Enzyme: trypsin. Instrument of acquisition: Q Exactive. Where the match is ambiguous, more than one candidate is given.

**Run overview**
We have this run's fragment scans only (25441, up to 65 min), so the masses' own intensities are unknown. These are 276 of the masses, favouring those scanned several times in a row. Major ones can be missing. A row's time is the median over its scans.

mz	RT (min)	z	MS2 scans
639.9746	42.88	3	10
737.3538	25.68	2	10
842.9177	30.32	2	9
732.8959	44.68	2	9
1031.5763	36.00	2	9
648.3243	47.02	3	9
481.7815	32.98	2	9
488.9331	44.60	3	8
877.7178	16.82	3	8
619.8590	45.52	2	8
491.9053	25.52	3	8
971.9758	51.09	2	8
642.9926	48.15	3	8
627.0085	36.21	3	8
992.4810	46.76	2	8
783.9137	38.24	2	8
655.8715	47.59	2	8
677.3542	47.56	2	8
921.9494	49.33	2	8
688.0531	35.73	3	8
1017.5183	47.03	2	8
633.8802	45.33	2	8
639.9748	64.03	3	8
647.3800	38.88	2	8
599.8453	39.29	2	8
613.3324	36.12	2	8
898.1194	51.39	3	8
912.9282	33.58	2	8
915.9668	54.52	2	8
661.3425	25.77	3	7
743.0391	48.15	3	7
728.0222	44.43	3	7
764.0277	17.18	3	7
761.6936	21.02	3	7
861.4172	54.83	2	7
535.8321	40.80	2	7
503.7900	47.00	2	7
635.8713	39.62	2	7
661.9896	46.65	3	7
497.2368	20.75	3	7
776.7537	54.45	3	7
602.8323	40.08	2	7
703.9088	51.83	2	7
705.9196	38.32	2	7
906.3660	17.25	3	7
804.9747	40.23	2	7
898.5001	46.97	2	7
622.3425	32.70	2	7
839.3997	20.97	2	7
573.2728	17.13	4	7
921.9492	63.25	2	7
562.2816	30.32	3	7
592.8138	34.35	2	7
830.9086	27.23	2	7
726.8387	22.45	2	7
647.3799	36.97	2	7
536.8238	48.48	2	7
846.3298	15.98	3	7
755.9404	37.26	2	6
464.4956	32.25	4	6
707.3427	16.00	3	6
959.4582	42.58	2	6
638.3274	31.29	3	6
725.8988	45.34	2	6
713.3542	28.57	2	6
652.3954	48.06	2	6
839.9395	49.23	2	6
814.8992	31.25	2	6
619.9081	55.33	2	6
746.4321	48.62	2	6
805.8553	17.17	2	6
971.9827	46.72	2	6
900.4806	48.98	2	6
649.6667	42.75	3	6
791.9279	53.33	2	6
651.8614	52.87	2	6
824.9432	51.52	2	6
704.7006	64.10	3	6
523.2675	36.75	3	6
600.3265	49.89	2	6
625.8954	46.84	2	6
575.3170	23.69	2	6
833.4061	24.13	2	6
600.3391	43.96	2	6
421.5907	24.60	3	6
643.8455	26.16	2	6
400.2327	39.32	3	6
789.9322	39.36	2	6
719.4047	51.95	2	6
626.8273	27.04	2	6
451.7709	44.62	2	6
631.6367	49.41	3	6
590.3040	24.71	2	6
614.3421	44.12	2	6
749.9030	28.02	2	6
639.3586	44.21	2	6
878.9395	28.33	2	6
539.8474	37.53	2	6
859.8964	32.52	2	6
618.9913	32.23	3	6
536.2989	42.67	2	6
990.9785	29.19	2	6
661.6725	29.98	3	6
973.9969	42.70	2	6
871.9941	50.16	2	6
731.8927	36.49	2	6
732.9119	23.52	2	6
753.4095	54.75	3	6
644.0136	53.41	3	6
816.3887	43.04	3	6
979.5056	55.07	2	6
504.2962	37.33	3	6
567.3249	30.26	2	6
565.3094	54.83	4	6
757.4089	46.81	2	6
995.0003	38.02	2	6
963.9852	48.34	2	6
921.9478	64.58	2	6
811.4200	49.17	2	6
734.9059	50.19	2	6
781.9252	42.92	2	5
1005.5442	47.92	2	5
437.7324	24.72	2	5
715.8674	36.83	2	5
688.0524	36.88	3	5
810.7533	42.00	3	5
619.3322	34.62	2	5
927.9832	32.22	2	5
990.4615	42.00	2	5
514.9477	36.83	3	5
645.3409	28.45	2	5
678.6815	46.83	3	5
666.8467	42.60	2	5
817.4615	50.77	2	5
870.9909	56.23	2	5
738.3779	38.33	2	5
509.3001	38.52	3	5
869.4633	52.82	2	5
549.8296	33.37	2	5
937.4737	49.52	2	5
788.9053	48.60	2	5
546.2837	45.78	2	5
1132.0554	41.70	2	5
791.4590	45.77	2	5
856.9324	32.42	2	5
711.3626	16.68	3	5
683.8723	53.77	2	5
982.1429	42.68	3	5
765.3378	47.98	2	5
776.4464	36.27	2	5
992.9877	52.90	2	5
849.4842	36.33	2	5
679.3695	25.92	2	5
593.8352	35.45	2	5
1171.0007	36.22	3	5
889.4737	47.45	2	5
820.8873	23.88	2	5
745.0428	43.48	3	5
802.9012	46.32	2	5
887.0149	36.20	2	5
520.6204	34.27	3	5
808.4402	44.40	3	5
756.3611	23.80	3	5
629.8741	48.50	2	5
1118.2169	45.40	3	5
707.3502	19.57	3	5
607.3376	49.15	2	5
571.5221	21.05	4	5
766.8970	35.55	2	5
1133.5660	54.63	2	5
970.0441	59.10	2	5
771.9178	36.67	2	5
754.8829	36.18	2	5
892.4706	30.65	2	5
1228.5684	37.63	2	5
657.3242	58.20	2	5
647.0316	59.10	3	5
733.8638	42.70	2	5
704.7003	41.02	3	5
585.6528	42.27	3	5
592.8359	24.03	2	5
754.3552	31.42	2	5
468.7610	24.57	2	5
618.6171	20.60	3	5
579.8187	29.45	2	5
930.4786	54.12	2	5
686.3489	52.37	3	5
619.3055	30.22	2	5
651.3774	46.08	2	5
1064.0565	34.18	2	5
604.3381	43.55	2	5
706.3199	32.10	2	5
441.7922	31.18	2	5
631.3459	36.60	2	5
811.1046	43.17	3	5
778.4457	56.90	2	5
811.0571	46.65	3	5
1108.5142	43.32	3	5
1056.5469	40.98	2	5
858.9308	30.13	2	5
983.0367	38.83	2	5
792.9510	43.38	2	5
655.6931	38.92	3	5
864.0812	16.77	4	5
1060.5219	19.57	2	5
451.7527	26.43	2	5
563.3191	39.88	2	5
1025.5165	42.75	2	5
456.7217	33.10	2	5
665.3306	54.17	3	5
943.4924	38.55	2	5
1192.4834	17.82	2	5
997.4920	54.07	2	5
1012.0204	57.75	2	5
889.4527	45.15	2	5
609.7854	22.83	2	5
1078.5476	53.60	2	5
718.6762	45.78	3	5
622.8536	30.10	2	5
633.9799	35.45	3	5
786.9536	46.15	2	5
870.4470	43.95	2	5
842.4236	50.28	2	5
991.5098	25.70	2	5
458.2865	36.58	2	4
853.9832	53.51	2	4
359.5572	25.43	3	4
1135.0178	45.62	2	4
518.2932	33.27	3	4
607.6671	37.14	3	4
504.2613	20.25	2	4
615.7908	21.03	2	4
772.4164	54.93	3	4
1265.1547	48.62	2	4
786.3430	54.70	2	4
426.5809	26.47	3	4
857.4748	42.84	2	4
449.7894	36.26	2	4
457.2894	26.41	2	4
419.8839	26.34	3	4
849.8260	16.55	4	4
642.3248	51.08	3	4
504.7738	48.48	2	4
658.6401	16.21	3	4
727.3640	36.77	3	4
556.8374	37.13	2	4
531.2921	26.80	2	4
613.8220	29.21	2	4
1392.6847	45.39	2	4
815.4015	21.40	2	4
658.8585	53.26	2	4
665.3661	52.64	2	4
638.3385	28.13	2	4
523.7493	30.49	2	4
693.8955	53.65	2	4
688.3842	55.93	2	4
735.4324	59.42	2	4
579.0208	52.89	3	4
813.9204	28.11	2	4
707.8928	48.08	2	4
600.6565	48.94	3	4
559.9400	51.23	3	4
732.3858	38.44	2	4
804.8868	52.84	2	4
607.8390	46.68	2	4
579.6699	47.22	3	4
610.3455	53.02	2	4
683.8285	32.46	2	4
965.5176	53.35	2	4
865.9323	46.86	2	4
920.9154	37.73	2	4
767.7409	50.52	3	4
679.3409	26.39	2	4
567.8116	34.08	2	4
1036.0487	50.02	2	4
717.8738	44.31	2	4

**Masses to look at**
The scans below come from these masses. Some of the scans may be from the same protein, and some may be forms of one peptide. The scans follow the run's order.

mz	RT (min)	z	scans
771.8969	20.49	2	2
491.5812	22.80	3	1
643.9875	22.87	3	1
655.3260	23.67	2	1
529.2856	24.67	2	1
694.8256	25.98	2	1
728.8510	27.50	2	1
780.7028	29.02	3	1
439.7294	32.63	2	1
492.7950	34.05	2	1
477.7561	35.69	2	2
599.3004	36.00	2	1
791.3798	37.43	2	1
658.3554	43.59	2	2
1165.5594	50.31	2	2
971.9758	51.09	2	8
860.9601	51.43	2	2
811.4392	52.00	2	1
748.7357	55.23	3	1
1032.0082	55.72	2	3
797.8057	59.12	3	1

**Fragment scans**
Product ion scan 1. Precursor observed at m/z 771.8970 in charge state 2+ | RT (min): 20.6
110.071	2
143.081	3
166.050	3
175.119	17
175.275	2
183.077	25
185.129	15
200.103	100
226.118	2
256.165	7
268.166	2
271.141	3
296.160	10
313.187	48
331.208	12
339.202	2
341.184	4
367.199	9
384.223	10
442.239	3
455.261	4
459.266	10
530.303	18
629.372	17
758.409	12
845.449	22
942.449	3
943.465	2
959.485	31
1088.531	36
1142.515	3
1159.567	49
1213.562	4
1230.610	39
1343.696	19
Peak annotations:
175.119: y(1) +R
331.208: y(3) +GV
459.266: y(4) +Q
530.303: y(5) +A
629.372: y(6) +V
758.409: y(7) +E
845.449: y(8) +S
959.485: y(9) +N
1088.531: y(10) +E
1159.567: y(11) +A
1230.610: y(12) +A
1343.696: y(13) +L
200.103: b(2) +AQ
313.187: b(3) +L
384.223: b(4) +A
455.261: b(5) +A
442.239: y(4)-NH3
183.077: b(2)-NH3
296.160: b(3)-NH3
367.199: b(4)-NH3
143.081: AA internal
185.129: LA internal
256.165: LAA internal
Best candidate: AQLAAENSEVAQGVR 99%

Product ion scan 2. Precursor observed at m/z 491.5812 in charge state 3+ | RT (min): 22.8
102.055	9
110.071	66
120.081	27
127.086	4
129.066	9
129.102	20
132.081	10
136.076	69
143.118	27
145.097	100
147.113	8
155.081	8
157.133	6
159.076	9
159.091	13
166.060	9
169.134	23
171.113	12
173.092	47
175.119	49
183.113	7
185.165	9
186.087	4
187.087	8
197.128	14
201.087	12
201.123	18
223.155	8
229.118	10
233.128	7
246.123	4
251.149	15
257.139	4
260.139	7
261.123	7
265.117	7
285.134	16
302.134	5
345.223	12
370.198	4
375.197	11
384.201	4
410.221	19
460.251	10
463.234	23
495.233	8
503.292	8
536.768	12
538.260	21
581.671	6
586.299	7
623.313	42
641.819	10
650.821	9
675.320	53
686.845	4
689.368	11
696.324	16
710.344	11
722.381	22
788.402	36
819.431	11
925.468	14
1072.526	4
Peak annotations:
175.119: y(1) +R
375.197: y(3) +AE
538.260: y(4) +Y
675.320: y(5) +H
788.402: y(6) +L
925.468: y(7) +H
463.234: y(7)++
1072.526: y(8) +F
536.768: y(8)++
586.299: y(9)++ +V
650.821: y(10)++ +E
173.092: b(2) +TA
302.134: b(3) +E
261.123: y(4)-NH3++
641.819: y(10)-H2O++
155.081: b(2)-H2O
145.097: a(2)
201.087: AE internal
201.123: EV-CO internal
223.155: HL-CO internal
229.118: EV internal
251.149: HL internal
257.139: FH-CO internal
285.134: FH internal
384.201: VFH internal
102.055: immonium E
110.071: immonium H
120.081: immonium F
136.076: immonium Y
Best candidate: TAEVFHLHYAER 99%

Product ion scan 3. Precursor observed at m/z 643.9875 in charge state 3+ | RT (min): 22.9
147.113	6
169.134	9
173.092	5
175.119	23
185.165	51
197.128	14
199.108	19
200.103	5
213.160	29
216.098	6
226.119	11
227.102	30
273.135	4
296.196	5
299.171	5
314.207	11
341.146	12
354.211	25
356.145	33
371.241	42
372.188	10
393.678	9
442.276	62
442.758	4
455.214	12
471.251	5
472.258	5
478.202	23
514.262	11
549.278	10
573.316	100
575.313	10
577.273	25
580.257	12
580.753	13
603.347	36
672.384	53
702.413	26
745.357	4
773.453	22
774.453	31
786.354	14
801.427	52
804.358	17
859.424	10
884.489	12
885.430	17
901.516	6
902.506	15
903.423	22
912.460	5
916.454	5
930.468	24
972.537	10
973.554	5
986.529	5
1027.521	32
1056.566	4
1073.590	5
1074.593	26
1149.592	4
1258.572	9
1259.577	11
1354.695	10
Peak annotations:
175.119: y(1) +R
371.241: y(3) +PV
442.276: y(4) +A
573.316: y(5) +M
672.384: y(6) +V
801.427: y(7) +E
916.454: y(8) +D
197.128: b(2) +VP
1258.572: b(12)
354.211: y(3)-NH3
169.134: a(2)
226.119: PAG internal
1259.577: b(12) M+1
Best candidate: VPQEHPAGTPDEVMAPVR 90%

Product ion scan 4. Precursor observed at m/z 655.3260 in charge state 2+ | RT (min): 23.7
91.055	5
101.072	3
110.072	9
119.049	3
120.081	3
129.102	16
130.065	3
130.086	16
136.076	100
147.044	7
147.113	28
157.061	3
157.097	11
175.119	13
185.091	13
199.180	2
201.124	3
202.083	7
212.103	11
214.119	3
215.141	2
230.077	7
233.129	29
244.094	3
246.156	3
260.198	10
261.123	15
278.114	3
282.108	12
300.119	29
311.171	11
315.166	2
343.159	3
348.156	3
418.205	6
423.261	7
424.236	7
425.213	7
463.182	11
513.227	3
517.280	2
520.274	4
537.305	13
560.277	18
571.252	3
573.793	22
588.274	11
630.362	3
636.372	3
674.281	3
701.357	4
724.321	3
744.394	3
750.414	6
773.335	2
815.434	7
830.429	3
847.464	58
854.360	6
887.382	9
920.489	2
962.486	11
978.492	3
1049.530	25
Peak annotations:
147.113: y(1) +K
260.198: y(2) +I
423.261: y(3) +Y
537.305: y(4) +N
636.372: y(5) +V
750.414: y(6) +N
847.464: y(7) +P
424.236: y(7)++
962.486: y(8) +D
1049.530: y(9) +S
573.793: y(10)++ +P
261.123: b(2) +YP
348.156: b(3) +S
463.182: b(4) +D
674.281: b(6) +PN
773.335: b(7) +V
887.382: b(8) +N
129.102: y(1)-H2O
130.086: y(1)-NH3
520.274: y(4)-NH3
830.429: y(7)-NH3
233.129: a(2)
157.097: PS-CO internal
185.091: PS internal
212.103: PN internal
214.119: NV internal
278.114: NY internal
282.108: PSD-H2O internal
300.119: PSD internal
311.171: PNV internal
425.213: PNVN internal
588.274: PNVNY internal
701.357: PNVNYI internal
136.076: immonium Y
Best candidate: YPSDPNVNYIK 99%

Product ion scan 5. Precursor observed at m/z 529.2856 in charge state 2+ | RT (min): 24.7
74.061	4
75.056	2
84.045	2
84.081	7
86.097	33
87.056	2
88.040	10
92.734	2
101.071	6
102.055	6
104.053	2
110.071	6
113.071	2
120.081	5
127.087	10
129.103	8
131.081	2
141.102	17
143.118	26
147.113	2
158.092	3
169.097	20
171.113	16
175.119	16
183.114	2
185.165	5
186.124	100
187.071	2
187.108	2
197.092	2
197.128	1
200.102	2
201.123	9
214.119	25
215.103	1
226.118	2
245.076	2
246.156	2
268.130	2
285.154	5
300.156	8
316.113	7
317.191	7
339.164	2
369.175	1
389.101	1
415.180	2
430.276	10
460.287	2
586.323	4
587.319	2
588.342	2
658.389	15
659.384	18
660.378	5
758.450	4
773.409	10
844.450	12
Peak annotations:
175.119: y(1) +R
246.156: y(2) +A
317.191: y(3) +A
430.276: y(4) +I
658.389: y(6) +EV
773.409: y(7) +D
844.450: y(8) +A
214.119: b(2) +NV
285.154: b(3) +A
158.092: y(1)-NH3
197.092: b(2)-NH3
268.130: b(3)-NH3
87.056: a(1)
186.124: a(2)
187.071: AD internal
245.076: DE internal
316.113: ADE internal
415.180: VADE internal
84.045: immonium E-H2O
86.097: immonium L/I
88.040: immonium D
102.055: immonium E
Best candidate: NVADEVIAAR 99%
Looks chimeric with: GIEVAQIATR (2+, m/z 529.30): b(2) 171.113, b(3) 300.156, y(4) 460.287, y(5) 588.342, y(6) 659.384, y(7) 758.450

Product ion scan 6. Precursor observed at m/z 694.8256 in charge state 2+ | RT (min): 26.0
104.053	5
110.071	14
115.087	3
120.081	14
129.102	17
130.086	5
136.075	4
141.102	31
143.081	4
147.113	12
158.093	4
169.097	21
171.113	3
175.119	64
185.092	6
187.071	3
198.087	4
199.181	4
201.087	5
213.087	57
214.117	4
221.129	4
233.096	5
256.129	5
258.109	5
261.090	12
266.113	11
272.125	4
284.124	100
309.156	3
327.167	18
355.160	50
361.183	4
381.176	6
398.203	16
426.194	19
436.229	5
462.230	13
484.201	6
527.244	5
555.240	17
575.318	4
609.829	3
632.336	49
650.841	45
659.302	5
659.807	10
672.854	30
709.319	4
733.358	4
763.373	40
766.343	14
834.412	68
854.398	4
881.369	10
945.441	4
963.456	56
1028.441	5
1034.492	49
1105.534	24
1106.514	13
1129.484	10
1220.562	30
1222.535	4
Peak annotations:
175.119: y(1) +R
361.183: y(3) +AD
462.230: y(4) +T
575.318: y(5) +I
632.336: y(6) +G
763.373: y(7) +M
834.412: y(8) +A
963.456: y(9) +E
1034.492: y(10) +A
1105.534: y(11) +A
1220.562: y(12) +D
659.302: y(13)++ +P
169.097: b(2) +AP
284.124: b(3) +D
355.160: b(4) +A
426.194: b(5) +A
555.240: b(6) +E
158.093: y(1)-NH3
945.441: y(9)-H2O
266.113: b(3)-H2O
141.102: a(2)
256.129: a(3)
327.167: a(4)
398.203: a(5)
527.244: a(6)
115.087: AA-CO internal
143.081: AA internal
171.113: GI internal
185.092: PD-CO internal
187.071: DA internal
201.087: AE internal
213.087: PD internal
258.109: DAA internal
272.125: AAE internal
484.201: PDAAE internal
104.053: immonium M
Best candidate: APDAAEAMGITADR 99%

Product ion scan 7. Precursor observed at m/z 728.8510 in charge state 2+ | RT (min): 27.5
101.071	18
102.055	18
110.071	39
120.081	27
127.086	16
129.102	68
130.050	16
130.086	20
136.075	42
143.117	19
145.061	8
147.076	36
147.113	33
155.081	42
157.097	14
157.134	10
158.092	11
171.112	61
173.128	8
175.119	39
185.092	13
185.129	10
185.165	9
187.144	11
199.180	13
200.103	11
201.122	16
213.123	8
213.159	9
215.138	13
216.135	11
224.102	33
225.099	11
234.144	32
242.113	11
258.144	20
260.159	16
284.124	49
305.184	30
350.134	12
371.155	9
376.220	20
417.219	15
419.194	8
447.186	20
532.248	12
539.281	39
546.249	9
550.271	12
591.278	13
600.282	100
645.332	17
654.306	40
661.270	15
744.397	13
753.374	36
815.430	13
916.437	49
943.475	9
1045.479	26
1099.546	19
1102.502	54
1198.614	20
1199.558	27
Peak annotations:
147.113: y(1) +K
234.144: y(2) +S
305.184: y(3) +A
376.220: y(4) +A
539.281: y(5) +Y
654.306: y(6) +D
753.374: y(7) +V
916.437: y(8) +Y
1045.479: y(9) +E
1102.502: y(10) +G
1199.558: y(11) +P
600.282: y(11)++
171.112: b(2) +LG
258.144: b(3) +S
129.102: y(1)-H2O
130.086: y(1)-NH3
216.135: y(2)-H2O
591.278: y(11)-H2O++
143.117: a(2)
127.086: PG-CO internal
145.061: GS internal
155.081: PG internal
157.097: SP-CO internal
185.092: SP internal
224.102: GSP-H2O internal
242.113: GSP internal
284.124: PGE internal
350.134: GEY internal
371.155: SPGE internal
447.186: PGEY internal
102.055: immonium E
136.075: immonium Y
Best candidate: LGSPGEYVDYAASK 99%

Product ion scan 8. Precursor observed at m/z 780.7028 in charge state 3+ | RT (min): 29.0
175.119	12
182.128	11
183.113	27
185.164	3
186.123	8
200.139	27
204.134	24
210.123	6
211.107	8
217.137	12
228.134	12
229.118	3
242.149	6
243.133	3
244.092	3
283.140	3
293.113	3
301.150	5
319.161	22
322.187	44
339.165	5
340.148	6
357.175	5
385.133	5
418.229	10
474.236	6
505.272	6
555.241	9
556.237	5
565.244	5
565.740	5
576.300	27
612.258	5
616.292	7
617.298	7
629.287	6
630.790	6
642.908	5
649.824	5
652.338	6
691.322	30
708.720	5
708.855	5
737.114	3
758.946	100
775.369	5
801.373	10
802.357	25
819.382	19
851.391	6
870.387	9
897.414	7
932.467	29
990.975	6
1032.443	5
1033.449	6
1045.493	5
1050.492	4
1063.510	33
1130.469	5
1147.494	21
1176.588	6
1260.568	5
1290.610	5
Peak annotations:
204.134: y(2) +GK
319.161: y(3) +D
418.229: y(4) +V
576.300: y(6) +GT
691.322: y(7) +D
819.382: y(8) +Q
932.467: y(9) +L
1063.510: y(10) +M
1176.588: y(11) +I
228.134: b(2) +QV
357.175: b(3) +E
186.123: y(2)-H2O
301.150: y(3)-H2O
801.373: y(8)-H2O
802.357: y(8)-NH3
1045.493: y(10)-H2O
210.123: b(2)-H2O
211.107: b(2)-NH3
339.165: b(3)-H2O
340.148: b(3)-NH3
555.241: b(5)-H2O
612.258: b(6)-H2O
870.387: b(8)-NH3
1033.449: b(9)-NH3
1147.494: b(10)-NH3
1260.568: b(11)-NH3
630.790: b(11)-NH3++
200.139: a(2)
229.118: VE internal
242.149: LQ internal
244.092: QD internal
293.113: EY internal
Best candidate: QVETDGKEYNIMLQDGTVDGK 99%

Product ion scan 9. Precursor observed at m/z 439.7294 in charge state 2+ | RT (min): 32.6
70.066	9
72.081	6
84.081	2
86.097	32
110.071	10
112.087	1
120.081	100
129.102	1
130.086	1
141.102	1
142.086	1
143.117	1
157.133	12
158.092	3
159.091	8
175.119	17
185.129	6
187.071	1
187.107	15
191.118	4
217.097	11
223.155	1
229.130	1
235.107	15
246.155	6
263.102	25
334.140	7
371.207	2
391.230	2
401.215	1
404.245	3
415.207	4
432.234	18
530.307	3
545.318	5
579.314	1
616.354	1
Peak annotations:
175.119: y(1) +R
246.155: y(2) +A
432.234: y(3) +W
545.318: y(4) +L
616.354: y(5) +A
263.102: b(2) +FD
334.140: b(3) +A
158.092: y(1)-NH3
229.130: y(2)-NH3
415.207: y(3)-NH3
235.107: a(2)
157.133: AL-CO internal
185.129: AL internal
187.071: DA internal
371.207: ALW internal
86.097: immonium L/I
112.087: immonium R-NH3
120.081: immonium F
159.091: immonium W
Best candidate: FDALWAR 99%

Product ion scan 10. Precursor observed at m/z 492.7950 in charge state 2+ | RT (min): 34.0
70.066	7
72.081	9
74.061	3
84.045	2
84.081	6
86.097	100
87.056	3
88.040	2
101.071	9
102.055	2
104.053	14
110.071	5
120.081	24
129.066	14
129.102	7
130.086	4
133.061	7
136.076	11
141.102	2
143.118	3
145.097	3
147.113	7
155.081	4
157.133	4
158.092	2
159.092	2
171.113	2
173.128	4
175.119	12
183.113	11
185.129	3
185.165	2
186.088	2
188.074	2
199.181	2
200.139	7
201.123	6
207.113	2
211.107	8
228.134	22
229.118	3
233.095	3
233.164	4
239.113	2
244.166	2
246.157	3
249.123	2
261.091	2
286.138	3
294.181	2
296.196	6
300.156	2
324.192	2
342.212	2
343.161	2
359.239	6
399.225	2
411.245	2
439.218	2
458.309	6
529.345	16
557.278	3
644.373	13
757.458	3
Peak annotations:
175.119: y(1) +R
246.157: y(2) +A
359.239: y(3) +I
458.309: y(4) +V
529.345: y(5) +A
644.373: y(6) +D
757.458: y(7) +L
228.134: b(2) +LN
158.092: y(1)-NH3
342.212: y(3)-NH3
211.107: b(2)-NH3
324.192: b(3)-NH3
439.218: b(4)-NH3
200.139: a(2)
143.118: AV-CO internal
157.133: IA-CO internal
171.113: AV internal
185.129: IA internal
201.123: LD-CO internal
229.118: LD internal
286.138: DAV internal
300.156: LDA internal
343.161: NLD internal
399.225: LDAV internal
72.081: immonium V
86.097: immonium L/I
87.056: immonium N
88.040: immonium D
Best candidate: LNLDAVIAR 99%

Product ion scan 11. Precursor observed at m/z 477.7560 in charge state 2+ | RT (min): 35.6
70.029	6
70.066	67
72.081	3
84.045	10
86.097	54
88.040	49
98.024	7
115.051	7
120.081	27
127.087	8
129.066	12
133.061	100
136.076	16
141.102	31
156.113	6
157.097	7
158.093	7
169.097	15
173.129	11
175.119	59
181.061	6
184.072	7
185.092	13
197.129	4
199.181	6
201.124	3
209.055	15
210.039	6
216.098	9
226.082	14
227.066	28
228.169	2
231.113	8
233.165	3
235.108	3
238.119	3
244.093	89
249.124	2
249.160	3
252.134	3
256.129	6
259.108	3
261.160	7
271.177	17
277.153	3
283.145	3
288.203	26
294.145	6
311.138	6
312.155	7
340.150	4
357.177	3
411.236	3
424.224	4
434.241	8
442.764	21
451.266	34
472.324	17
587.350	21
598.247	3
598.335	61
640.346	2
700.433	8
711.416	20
Peak annotations:
175.119: y(1) +R
288.203: y(2) +L
451.266: y(3) +Y
598.335: y(4) +F
711.416: y(5) +L
244.093: b(2) +DQ
357.177: b(3) +L
158.093: y(1)-NH3
271.177: y(2)-NH3
434.241: y(3)-NH3
226.082: b(2)-H2O
227.066: b(2)-NH3
340.150: b(3)-NH3
88.040: a(1)
216.098: a(2)
233.165: LF-CO internal
249.160: YL-CO internal
261.160: LF internal
277.153: YL internal
283.145: FY-CO internal
311.138: FY internal
424.224: LFY internal
84.045: immonium Q-NH3
86.097: immonium L/I
120.081: immonium F
136.076: immonium Y
Best candidate: DQLFYLR 99%

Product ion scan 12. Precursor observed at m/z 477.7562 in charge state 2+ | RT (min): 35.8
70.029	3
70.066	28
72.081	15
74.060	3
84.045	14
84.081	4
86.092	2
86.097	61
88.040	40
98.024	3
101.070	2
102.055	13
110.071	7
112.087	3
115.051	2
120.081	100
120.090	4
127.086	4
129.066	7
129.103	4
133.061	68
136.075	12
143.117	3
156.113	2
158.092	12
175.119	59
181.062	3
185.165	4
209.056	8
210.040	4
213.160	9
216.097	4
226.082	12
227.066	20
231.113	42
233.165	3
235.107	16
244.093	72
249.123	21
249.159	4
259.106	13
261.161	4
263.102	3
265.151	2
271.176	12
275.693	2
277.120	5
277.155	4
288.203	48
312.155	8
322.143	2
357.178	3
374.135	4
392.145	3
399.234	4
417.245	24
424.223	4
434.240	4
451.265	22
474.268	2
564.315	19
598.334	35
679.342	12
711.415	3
The same precursor as scan 11 and at about the same time. The peaks in common include scan 11's b(2), b(3), y(1), y(2), y(3), y(4) and y(5).
Peak annotations:
175.119: y(1) +R
288.203: y(2) +L
451.265: y(3) +Y
598.334: y(4) +F
711.415: y(5) +L
244.093: b(2) +DQ
357.178: b(3) +L
158.092: y(1)-NH3
271.176: y(2)-NH3
434.240: y(3)-NH3
226.082: b(2)-H2O
227.066: b(2)-NH3
88.040: a(1)
216.097: a(2)
233.165: LF-CO internal
249.159: YL-CO internal
261.161: LF internal
277.155: YL internal
424.223: LFY internal
84.045: immonium Q-NH3
86.097: immonium L/I
101.070: immonium Q
112.087: immonium R-NH3
120.081: immonium F
136.075: immonium Y
Best candidate: DQLFYLR 99%

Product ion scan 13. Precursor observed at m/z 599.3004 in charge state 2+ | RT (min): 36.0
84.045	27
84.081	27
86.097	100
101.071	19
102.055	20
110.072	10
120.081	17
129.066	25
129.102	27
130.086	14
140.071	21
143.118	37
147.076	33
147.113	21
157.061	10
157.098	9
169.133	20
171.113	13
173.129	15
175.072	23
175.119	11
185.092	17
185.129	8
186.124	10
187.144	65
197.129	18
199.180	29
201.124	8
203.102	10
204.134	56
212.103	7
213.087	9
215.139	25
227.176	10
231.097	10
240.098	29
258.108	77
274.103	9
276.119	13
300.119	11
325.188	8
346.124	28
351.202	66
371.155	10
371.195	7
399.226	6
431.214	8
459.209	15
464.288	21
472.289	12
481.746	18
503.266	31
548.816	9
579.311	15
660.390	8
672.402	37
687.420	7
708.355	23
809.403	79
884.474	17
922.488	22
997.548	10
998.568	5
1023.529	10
Peak annotations:
147.113: y(1) +K
204.134: y(2) +G
351.202: y(3) +F
464.288: y(4) +I
579.311: y(5) +D
708.355: y(6) +E
809.403: y(7) +T
922.488: y(8) +L
1023.529: y(9) +T
175.072: b(2) +SS
276.119: b(3) +T
129.102: y(1)-H2O
130.086: y(1)-NH3
186.124: y(2)-H2O
503.266: y(9)-H2O++
157.061: b(2)-H2O
258.108: b(3)-H2O
371.195: b(4)-H2O
147.076: a(2)
187.144: TL-CO internal
197.129: TL-H2O internal
203.102: TE-CO internal
213.087: TE-H2O internal
215.139: TL internal
231.097: TE internal
346.124: TED internal
459.209: LTED internal
84.045: immonium E-H2O
84.081: immonium K-NH3
86.097: immonium L/I
102.055: immonium E
120.081: immonium F
Best candidate: SSTLTEDIFGK 90%

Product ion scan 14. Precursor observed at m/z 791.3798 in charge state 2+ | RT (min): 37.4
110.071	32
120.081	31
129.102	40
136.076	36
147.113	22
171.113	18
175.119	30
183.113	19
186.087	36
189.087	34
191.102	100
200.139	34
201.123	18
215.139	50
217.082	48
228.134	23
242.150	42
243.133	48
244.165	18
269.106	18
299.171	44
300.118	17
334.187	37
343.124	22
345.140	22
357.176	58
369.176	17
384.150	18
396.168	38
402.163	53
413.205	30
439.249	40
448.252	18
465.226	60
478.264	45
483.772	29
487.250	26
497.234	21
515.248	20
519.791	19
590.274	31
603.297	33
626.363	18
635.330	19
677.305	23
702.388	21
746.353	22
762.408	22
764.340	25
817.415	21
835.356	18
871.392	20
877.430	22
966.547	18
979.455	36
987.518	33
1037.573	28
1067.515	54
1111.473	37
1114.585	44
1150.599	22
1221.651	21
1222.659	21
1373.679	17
Peak annotations:
191.102: y(2) +TA
603.297: y(6)
871.392: y(8) +HM
1067.515: y(10) +PV
217.082: b(2) +SE
345.140: b(3) +Q
402.163: b(4) +G
515.248: b(5) +L
979.455: b(9)
384.150: b(4)-H2O
497.234: b(5)-H2O
189.087: a(2)
487.250: a(5)
299.171: QGL internal
300.118: PDS internal
334.187: PVH internal
413.205: PDSL internal
465.226: PVHM internal
677.305: PVHMPD internal
110.071: immonium H
Best candidate: SEQGLPVHMPDSLTA 99%

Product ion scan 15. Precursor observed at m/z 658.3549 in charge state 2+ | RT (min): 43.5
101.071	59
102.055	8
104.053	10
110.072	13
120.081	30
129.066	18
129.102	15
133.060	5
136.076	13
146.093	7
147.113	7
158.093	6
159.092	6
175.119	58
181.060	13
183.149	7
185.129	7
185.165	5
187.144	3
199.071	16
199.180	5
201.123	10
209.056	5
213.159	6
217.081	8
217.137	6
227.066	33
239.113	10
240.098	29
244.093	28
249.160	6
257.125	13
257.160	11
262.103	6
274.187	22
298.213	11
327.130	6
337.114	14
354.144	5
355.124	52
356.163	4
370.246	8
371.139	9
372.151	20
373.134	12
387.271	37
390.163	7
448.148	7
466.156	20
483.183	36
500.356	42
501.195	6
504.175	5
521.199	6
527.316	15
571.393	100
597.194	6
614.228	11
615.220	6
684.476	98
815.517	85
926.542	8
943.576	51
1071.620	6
Peak annotations:
175.119: y(1) +R
274.187: y(2) +V
387.271: y(3) +L
500.356: y(4) +L
571.393: y(5) +A
684.476: y(6) +L
815.517: y(7) +M
943.576: y(8) +Q
373.134: b(3) +EDQ
501.195: b(4) +Q
158.093: y(1)-NH3
257.160: y(2)-NH3
370.246: y(3)-NH3
926.542: y(8)-NH3
227.066: b(2)-H2O
355.124: b(3)-H2O
483.183: b(4)-H2O
614.228: b(5)-H2O
102.055: a(1)
217.081: a(2)
185.129: LA internal
185.165: LV-CO internal
213.159: LV internal
244.093: DQ internal
257.125: QQ internal
298.213: LAL internal
372.151: DQQ internal
101.071: immonium Q
104.053: immonium M
Best candidate: EDQQMLALLVR 99%

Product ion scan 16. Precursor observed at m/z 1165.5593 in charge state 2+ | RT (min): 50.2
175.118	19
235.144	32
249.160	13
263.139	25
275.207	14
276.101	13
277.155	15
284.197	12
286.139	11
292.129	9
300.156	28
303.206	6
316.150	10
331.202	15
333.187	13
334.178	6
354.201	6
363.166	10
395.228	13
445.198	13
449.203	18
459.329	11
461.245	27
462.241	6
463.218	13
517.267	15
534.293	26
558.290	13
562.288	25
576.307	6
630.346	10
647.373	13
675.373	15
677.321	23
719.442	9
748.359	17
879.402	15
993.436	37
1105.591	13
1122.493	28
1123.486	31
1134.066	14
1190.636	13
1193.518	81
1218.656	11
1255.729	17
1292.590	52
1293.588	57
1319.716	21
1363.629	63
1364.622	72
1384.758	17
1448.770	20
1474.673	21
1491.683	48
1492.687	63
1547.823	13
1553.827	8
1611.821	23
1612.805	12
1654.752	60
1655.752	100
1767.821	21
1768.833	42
Peak annotations:
175.118: y(1) +R
333.187: y(3) +SA
461.245: y(4) +Q
677.321: y(6) +SE
748.359: y(7) +A
879.402: y(8) +M
993.436: y(9) +N
1122.493: y(10) +E
1193.518: y(11) +A
1292.590: y(12) +V
1363.629: y(13) +A
1491.683: y(14) +Q
1654.752: y(15) +Y
1767.821: y(16) +L
263.139: b(2) +YV
449.203: b(4) +EG
562.288: b(5) +L
675.373: b(6) +L
1474.673: y(14)-NH3
235.144: a(2)
534.293: a(5)
647.373: a(6)
249.160: LY-CO internal
277.155: LY internal
284.197: GLL internal
286.139: VEG internal
292.129: YQ internal
300.156: EGL internal
363.166: YQA internal
1293.588: y(12) M+1
1364.622: y(13) M+1
1492.687: y(14) M+1
1655.752: y(15) M+1
1768.833: y(16) M+1
Best candidate: YVEGLLYQAVAENMASEQSAR with an M+1 precursor 99%

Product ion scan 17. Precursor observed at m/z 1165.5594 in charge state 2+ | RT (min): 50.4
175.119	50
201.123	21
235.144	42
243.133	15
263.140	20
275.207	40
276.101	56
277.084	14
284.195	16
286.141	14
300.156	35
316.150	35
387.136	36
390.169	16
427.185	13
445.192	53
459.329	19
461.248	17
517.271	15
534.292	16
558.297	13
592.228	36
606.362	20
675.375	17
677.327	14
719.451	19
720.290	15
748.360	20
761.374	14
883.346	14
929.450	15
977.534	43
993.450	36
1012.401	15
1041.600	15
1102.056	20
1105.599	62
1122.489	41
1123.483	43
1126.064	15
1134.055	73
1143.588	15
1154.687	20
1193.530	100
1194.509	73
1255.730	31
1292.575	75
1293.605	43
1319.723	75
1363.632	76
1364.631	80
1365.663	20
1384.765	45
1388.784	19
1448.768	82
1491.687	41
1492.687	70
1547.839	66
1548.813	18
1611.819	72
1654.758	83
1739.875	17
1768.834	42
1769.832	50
Peak annotations:
175.119: y(1) +R
461.248: y(4) +QSA
677.327: y(6) +SE
748.360: y(7) +A
993.450: y(9) +NM
1122.489: y(10) +E
1193.530: y(11) +A
1363.632: y(13) +AV
1491.687: y(14) +Q
1654.758: y(15) +Y
263.140: b(2) +YV
675.375: b(6)
235.144: a(2)
286.141: VEG internal
300.156: EGL internal
1123.483: y(10) M+1
1364.631: y(13) M+1
1492.687: y(14) M+1
Best candidate: YVEGLLYQAVAENMASEQSAR with an M+1 precursor 99%

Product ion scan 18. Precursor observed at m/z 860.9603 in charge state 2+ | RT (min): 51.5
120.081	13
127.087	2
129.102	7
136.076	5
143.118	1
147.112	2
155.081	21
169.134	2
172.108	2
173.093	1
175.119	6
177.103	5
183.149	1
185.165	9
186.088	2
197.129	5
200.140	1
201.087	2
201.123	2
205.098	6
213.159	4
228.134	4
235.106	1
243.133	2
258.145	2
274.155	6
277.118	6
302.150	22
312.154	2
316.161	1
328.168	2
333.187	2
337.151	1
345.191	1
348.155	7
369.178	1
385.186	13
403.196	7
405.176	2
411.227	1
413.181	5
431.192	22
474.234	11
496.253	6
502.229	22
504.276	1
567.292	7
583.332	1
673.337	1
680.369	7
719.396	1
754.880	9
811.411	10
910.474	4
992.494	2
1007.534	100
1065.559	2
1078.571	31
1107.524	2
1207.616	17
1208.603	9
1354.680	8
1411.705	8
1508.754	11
Peak annotations:
175.119: y(1) +R
333.187: y(3) +SA
496.253: y(4) +Y
567.292: y(5) +A
680.369: y(6) +L
811.411: y(7) +M
910.474: y(8) +V
1007.534: y(9) +P
504.276: y(9)++
1078.571: y(10) +A
1207.616: y(11) +E
1354.680: y(12) +F
1411.705: y(13) +G
1508.754: y(14) +P
754.880: y(14)++
213.159: b(2) +LV
316.161: y(3)-NH3
185.165: a(2)
127.087: PG-CO internal
155.081: PG internal
169.134: VP-CO internal
173.093: EA-CO internal
177.103: GF-CO internal
197.129: VP internal
201.087: EA internal
205.098: GF internal
235.106: AY internal
277.118: FE internal
302.150: PGF internal
328.168: PVM internal
348.155: FEA internal
405.176: GFEA internal
431.192: PGFE internal
502.229: PGFEA internal
120.081: immonium F
136.076: immonium Y
Best candidate: LVPGFEAPVMLAYSAR 99%

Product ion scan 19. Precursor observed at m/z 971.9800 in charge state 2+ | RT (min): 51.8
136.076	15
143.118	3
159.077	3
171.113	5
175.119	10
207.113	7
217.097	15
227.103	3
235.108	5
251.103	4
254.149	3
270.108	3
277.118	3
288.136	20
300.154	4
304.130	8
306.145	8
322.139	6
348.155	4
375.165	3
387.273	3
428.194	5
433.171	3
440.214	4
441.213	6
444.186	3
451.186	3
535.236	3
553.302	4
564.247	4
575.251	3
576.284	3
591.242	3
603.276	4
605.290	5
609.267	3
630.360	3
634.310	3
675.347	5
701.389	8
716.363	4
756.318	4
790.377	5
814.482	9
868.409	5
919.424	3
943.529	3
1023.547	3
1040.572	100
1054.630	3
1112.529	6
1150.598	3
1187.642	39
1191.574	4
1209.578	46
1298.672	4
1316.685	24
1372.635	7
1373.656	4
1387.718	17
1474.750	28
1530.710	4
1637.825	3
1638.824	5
Peak annotations:
535.236: y(5)
634.310: y(6) +V
868.409: y(8) +SF
1112.529: y(10) +PF
1209.578: y(11) +P
605.290: y(11)++
1372.635: y(12) +Y
1530.710: y(14) +GT
171.113: b(2) +IG
1191.574: y(11)-H2O
553.302: b(6)-H2O
716.363: b(7)-H2O
143.118: a(2)
300.154: GLE internal
304.130: GTY-H2O internal
322.139: GTY internal
576.284: PPFSF internal
675.347: PPFSFV internal
136.076: immonium Y
Best candidate: IGLEGTYPPFSFVDESGK 90%

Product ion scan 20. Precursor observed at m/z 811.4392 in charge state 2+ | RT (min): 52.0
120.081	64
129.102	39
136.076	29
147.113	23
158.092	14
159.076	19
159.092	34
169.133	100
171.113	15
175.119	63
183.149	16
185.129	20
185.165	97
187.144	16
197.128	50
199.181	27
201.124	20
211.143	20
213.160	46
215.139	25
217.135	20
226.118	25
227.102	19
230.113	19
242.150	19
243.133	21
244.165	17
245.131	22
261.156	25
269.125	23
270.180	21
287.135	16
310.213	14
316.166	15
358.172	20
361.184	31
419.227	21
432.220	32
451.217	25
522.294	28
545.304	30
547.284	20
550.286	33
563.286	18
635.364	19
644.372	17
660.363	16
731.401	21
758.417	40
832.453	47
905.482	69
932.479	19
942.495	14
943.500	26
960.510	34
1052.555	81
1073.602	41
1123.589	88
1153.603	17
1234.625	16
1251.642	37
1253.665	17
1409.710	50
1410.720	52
Peak annotations:
175.119: y(1) +R
361.184: y(3) +GE
432.220: y(4) +A
545.304: y(5) +L
644.372: y(6) +V
758.417: y(7) +N
905.482: y(8) +F
1052.555: y(9) +F
1123.589: y(10) +A
1251.642: y(11) +Q
1409.710: y(13) +GT
213.160: b(2) +IV
270.180: b(3) +G
158.092: y(1)-NH3
287.135: y(2)-NH3
1234.625: y(11)-NH3
185.165: a(2)
159.076: GT internal
185.129: LA internal
230.113: TQ internal
242.150: LAG internal
358.172: GTQA internal
120.081: immonium F
1410.720: y(13) M+1
Best candidate: IVGTQAFFNVLAGER 99%

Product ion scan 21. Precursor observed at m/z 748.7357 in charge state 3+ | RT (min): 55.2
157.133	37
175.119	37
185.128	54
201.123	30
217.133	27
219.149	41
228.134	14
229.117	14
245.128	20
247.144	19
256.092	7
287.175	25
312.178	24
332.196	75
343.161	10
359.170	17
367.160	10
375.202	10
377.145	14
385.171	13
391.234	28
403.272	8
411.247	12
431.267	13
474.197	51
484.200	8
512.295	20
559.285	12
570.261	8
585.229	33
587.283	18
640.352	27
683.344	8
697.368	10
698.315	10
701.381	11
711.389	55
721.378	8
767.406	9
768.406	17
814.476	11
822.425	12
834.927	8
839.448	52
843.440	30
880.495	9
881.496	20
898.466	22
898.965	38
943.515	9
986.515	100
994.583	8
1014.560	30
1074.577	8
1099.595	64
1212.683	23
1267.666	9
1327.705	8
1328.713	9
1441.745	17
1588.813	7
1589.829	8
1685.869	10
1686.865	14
Peak annotations:
175.119: y(1) +R
312.178: y(2) +H
411.247: y(3) +V
512.295: y(4) +T
640.352: y(5) +Q
711.389: y(6) +A
839.448: y(7) +Q
986.515: y(8) +F
1099.595: y(9) +L
1212.683: y(10) +L
1327.705: y(11) +D
1441.745: y(12) +N
721.378: y(12)++
1588.813: y(13) +F
1685.869: y(14) +P
843.440: y(14)++
185.128: b(2) +AL
332.196: b(3) +F
431.267: b(4) +V
822.425: y(7)-NH3
834.927: y(14)-NH3++
898.466: y(15)-H2O++
898.965: y(15)-NH3++
157.133: a(2)
403.272: a(4)
201.123: TV internal
217.133: PF-CO internal
219.149: FV-CO internal
228.134: VQ internal
229.117: DL internal
245.128: PF internal
247.144: FV internal
343.161: NDL internal
359.170: PFN internal
375.202: FVQ internal
377.145: FND internal
474.197: PFND internal
587.283: PFNDL internal
1328.713: y(11) M+1
1589.829: y(13) M+1
1686.865: y(14) M+1
Best candidate: ALFVQPFNDLLFQAQTVHR 99%

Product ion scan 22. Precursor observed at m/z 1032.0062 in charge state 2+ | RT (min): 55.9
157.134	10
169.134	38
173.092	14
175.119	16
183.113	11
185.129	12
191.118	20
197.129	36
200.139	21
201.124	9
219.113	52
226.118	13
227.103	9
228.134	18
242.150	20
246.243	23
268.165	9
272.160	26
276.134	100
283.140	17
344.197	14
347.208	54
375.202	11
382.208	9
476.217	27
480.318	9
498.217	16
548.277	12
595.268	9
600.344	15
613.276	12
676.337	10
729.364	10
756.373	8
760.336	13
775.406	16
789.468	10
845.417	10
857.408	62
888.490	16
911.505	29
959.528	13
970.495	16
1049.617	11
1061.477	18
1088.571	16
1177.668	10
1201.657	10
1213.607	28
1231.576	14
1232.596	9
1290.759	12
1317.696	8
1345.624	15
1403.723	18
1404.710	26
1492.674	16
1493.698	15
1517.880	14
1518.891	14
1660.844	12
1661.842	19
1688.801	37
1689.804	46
Peak annotations:
476.217: y(4)
613.276: y(5) +H
760.336: y(6) +F
1061.477: y(9) +TAE
1231.576: y(11) +GL
1345.624: y(12) +N
1492.674: y(13) +F
1688.801: y(15) +PV
219.113: b(2) +FA
276.134: b(3) +G
375.202: b(4) +V
595.268: y(5)-H2O
191.118: a(2)
347.208: a(4)
228.134: AGV internal
272.160: GLT internal
344.197: PVF internal
1689.804: y(15) M+1
Best candidate: FAGVPVFNGLTAEFHPTQM 99%

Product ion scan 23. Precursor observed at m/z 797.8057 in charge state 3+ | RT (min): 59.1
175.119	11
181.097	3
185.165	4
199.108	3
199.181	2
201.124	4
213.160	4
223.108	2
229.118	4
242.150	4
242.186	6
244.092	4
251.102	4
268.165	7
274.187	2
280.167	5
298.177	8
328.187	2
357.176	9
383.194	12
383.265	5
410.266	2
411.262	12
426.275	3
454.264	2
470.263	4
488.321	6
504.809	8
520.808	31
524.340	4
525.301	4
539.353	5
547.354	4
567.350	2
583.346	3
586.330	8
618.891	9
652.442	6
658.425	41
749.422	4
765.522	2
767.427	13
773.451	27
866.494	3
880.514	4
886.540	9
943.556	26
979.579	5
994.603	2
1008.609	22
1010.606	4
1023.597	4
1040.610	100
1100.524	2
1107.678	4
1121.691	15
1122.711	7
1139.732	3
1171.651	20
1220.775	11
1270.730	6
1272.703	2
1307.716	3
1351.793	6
Peak annotations:
175.119: y(1) +R
274.187: y(2) +V
488.321: y(4) +TL
658.425: y(6) +GL
773.451: y(7) +D
886.540: y(8) +L
943.556: y(9) +G
1040.610: y(10) +P
520.808: y(10)++
1171.651: y(11) +M
586.330: y(11)++
1270.730: y(12) +V
242.186: b(2) +IK
539.353: b(5) +PTV
652.442: b(6) +I
765.522: b(7) +L
383.265: b(7)++
1008.609: b(9) +QD
504.809: b(9)++
1121.691: b(10) +L
1351.793: b(12) +VM
181.097: PT-H2O internal
185.165: VI-CO internal
199.108: PT internal
201.124: TV internal
213.160: VI internal
229.118: DL internal
242.150: LQ internal
244.092: QD internal
268.165: PGL internal
280.167: PTV-H2O internal
298.177: PTV internal
328.187: DLV internal
357.176: LQD internal
383.194: PGLD internal
411.262: PTVI internal
470.263: ILQD internal
524.340: PTVIL internal
Best candidate: IKPTVILQDLVMPGLDGLTLVR 99%

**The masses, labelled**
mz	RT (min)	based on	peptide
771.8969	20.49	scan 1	AQLAAENSEVAQGVR
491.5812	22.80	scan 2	TAEVFHLHYAER
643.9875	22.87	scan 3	VPQEHPAGTPDEVMAPVR
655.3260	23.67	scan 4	YPSDPNVNYIK
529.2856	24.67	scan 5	NVADEVIAAR
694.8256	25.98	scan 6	APDAAEAMGITADR
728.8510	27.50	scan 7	LGSPGEYVDYAASK
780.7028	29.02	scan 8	QVETDGKEYNIMLQDGTVDGK
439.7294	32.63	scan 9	FDALWAR
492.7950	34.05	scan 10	LNLDAVIAR
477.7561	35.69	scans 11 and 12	DQLFYLR
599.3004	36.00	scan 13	SSTLTEDIFGK
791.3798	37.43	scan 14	SEQGLPVHMPDSLTA
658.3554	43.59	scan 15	EDQQMLALLVR
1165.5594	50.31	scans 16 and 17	YVEGLLYQAVAENMASEQSAR with an M+1 precursor
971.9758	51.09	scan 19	IGLEGTYPPFSFVDESGK
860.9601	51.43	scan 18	LVPGFEAPVMLAYSAR
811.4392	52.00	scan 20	IVGTQAFFNVLAGER
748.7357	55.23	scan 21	ALFVQPFNDLLFQAQTVHR
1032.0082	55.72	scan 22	FAGVPVFNGLTAEFHPTQM
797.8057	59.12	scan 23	IKPTVILQDLVMPGLDGLTLVR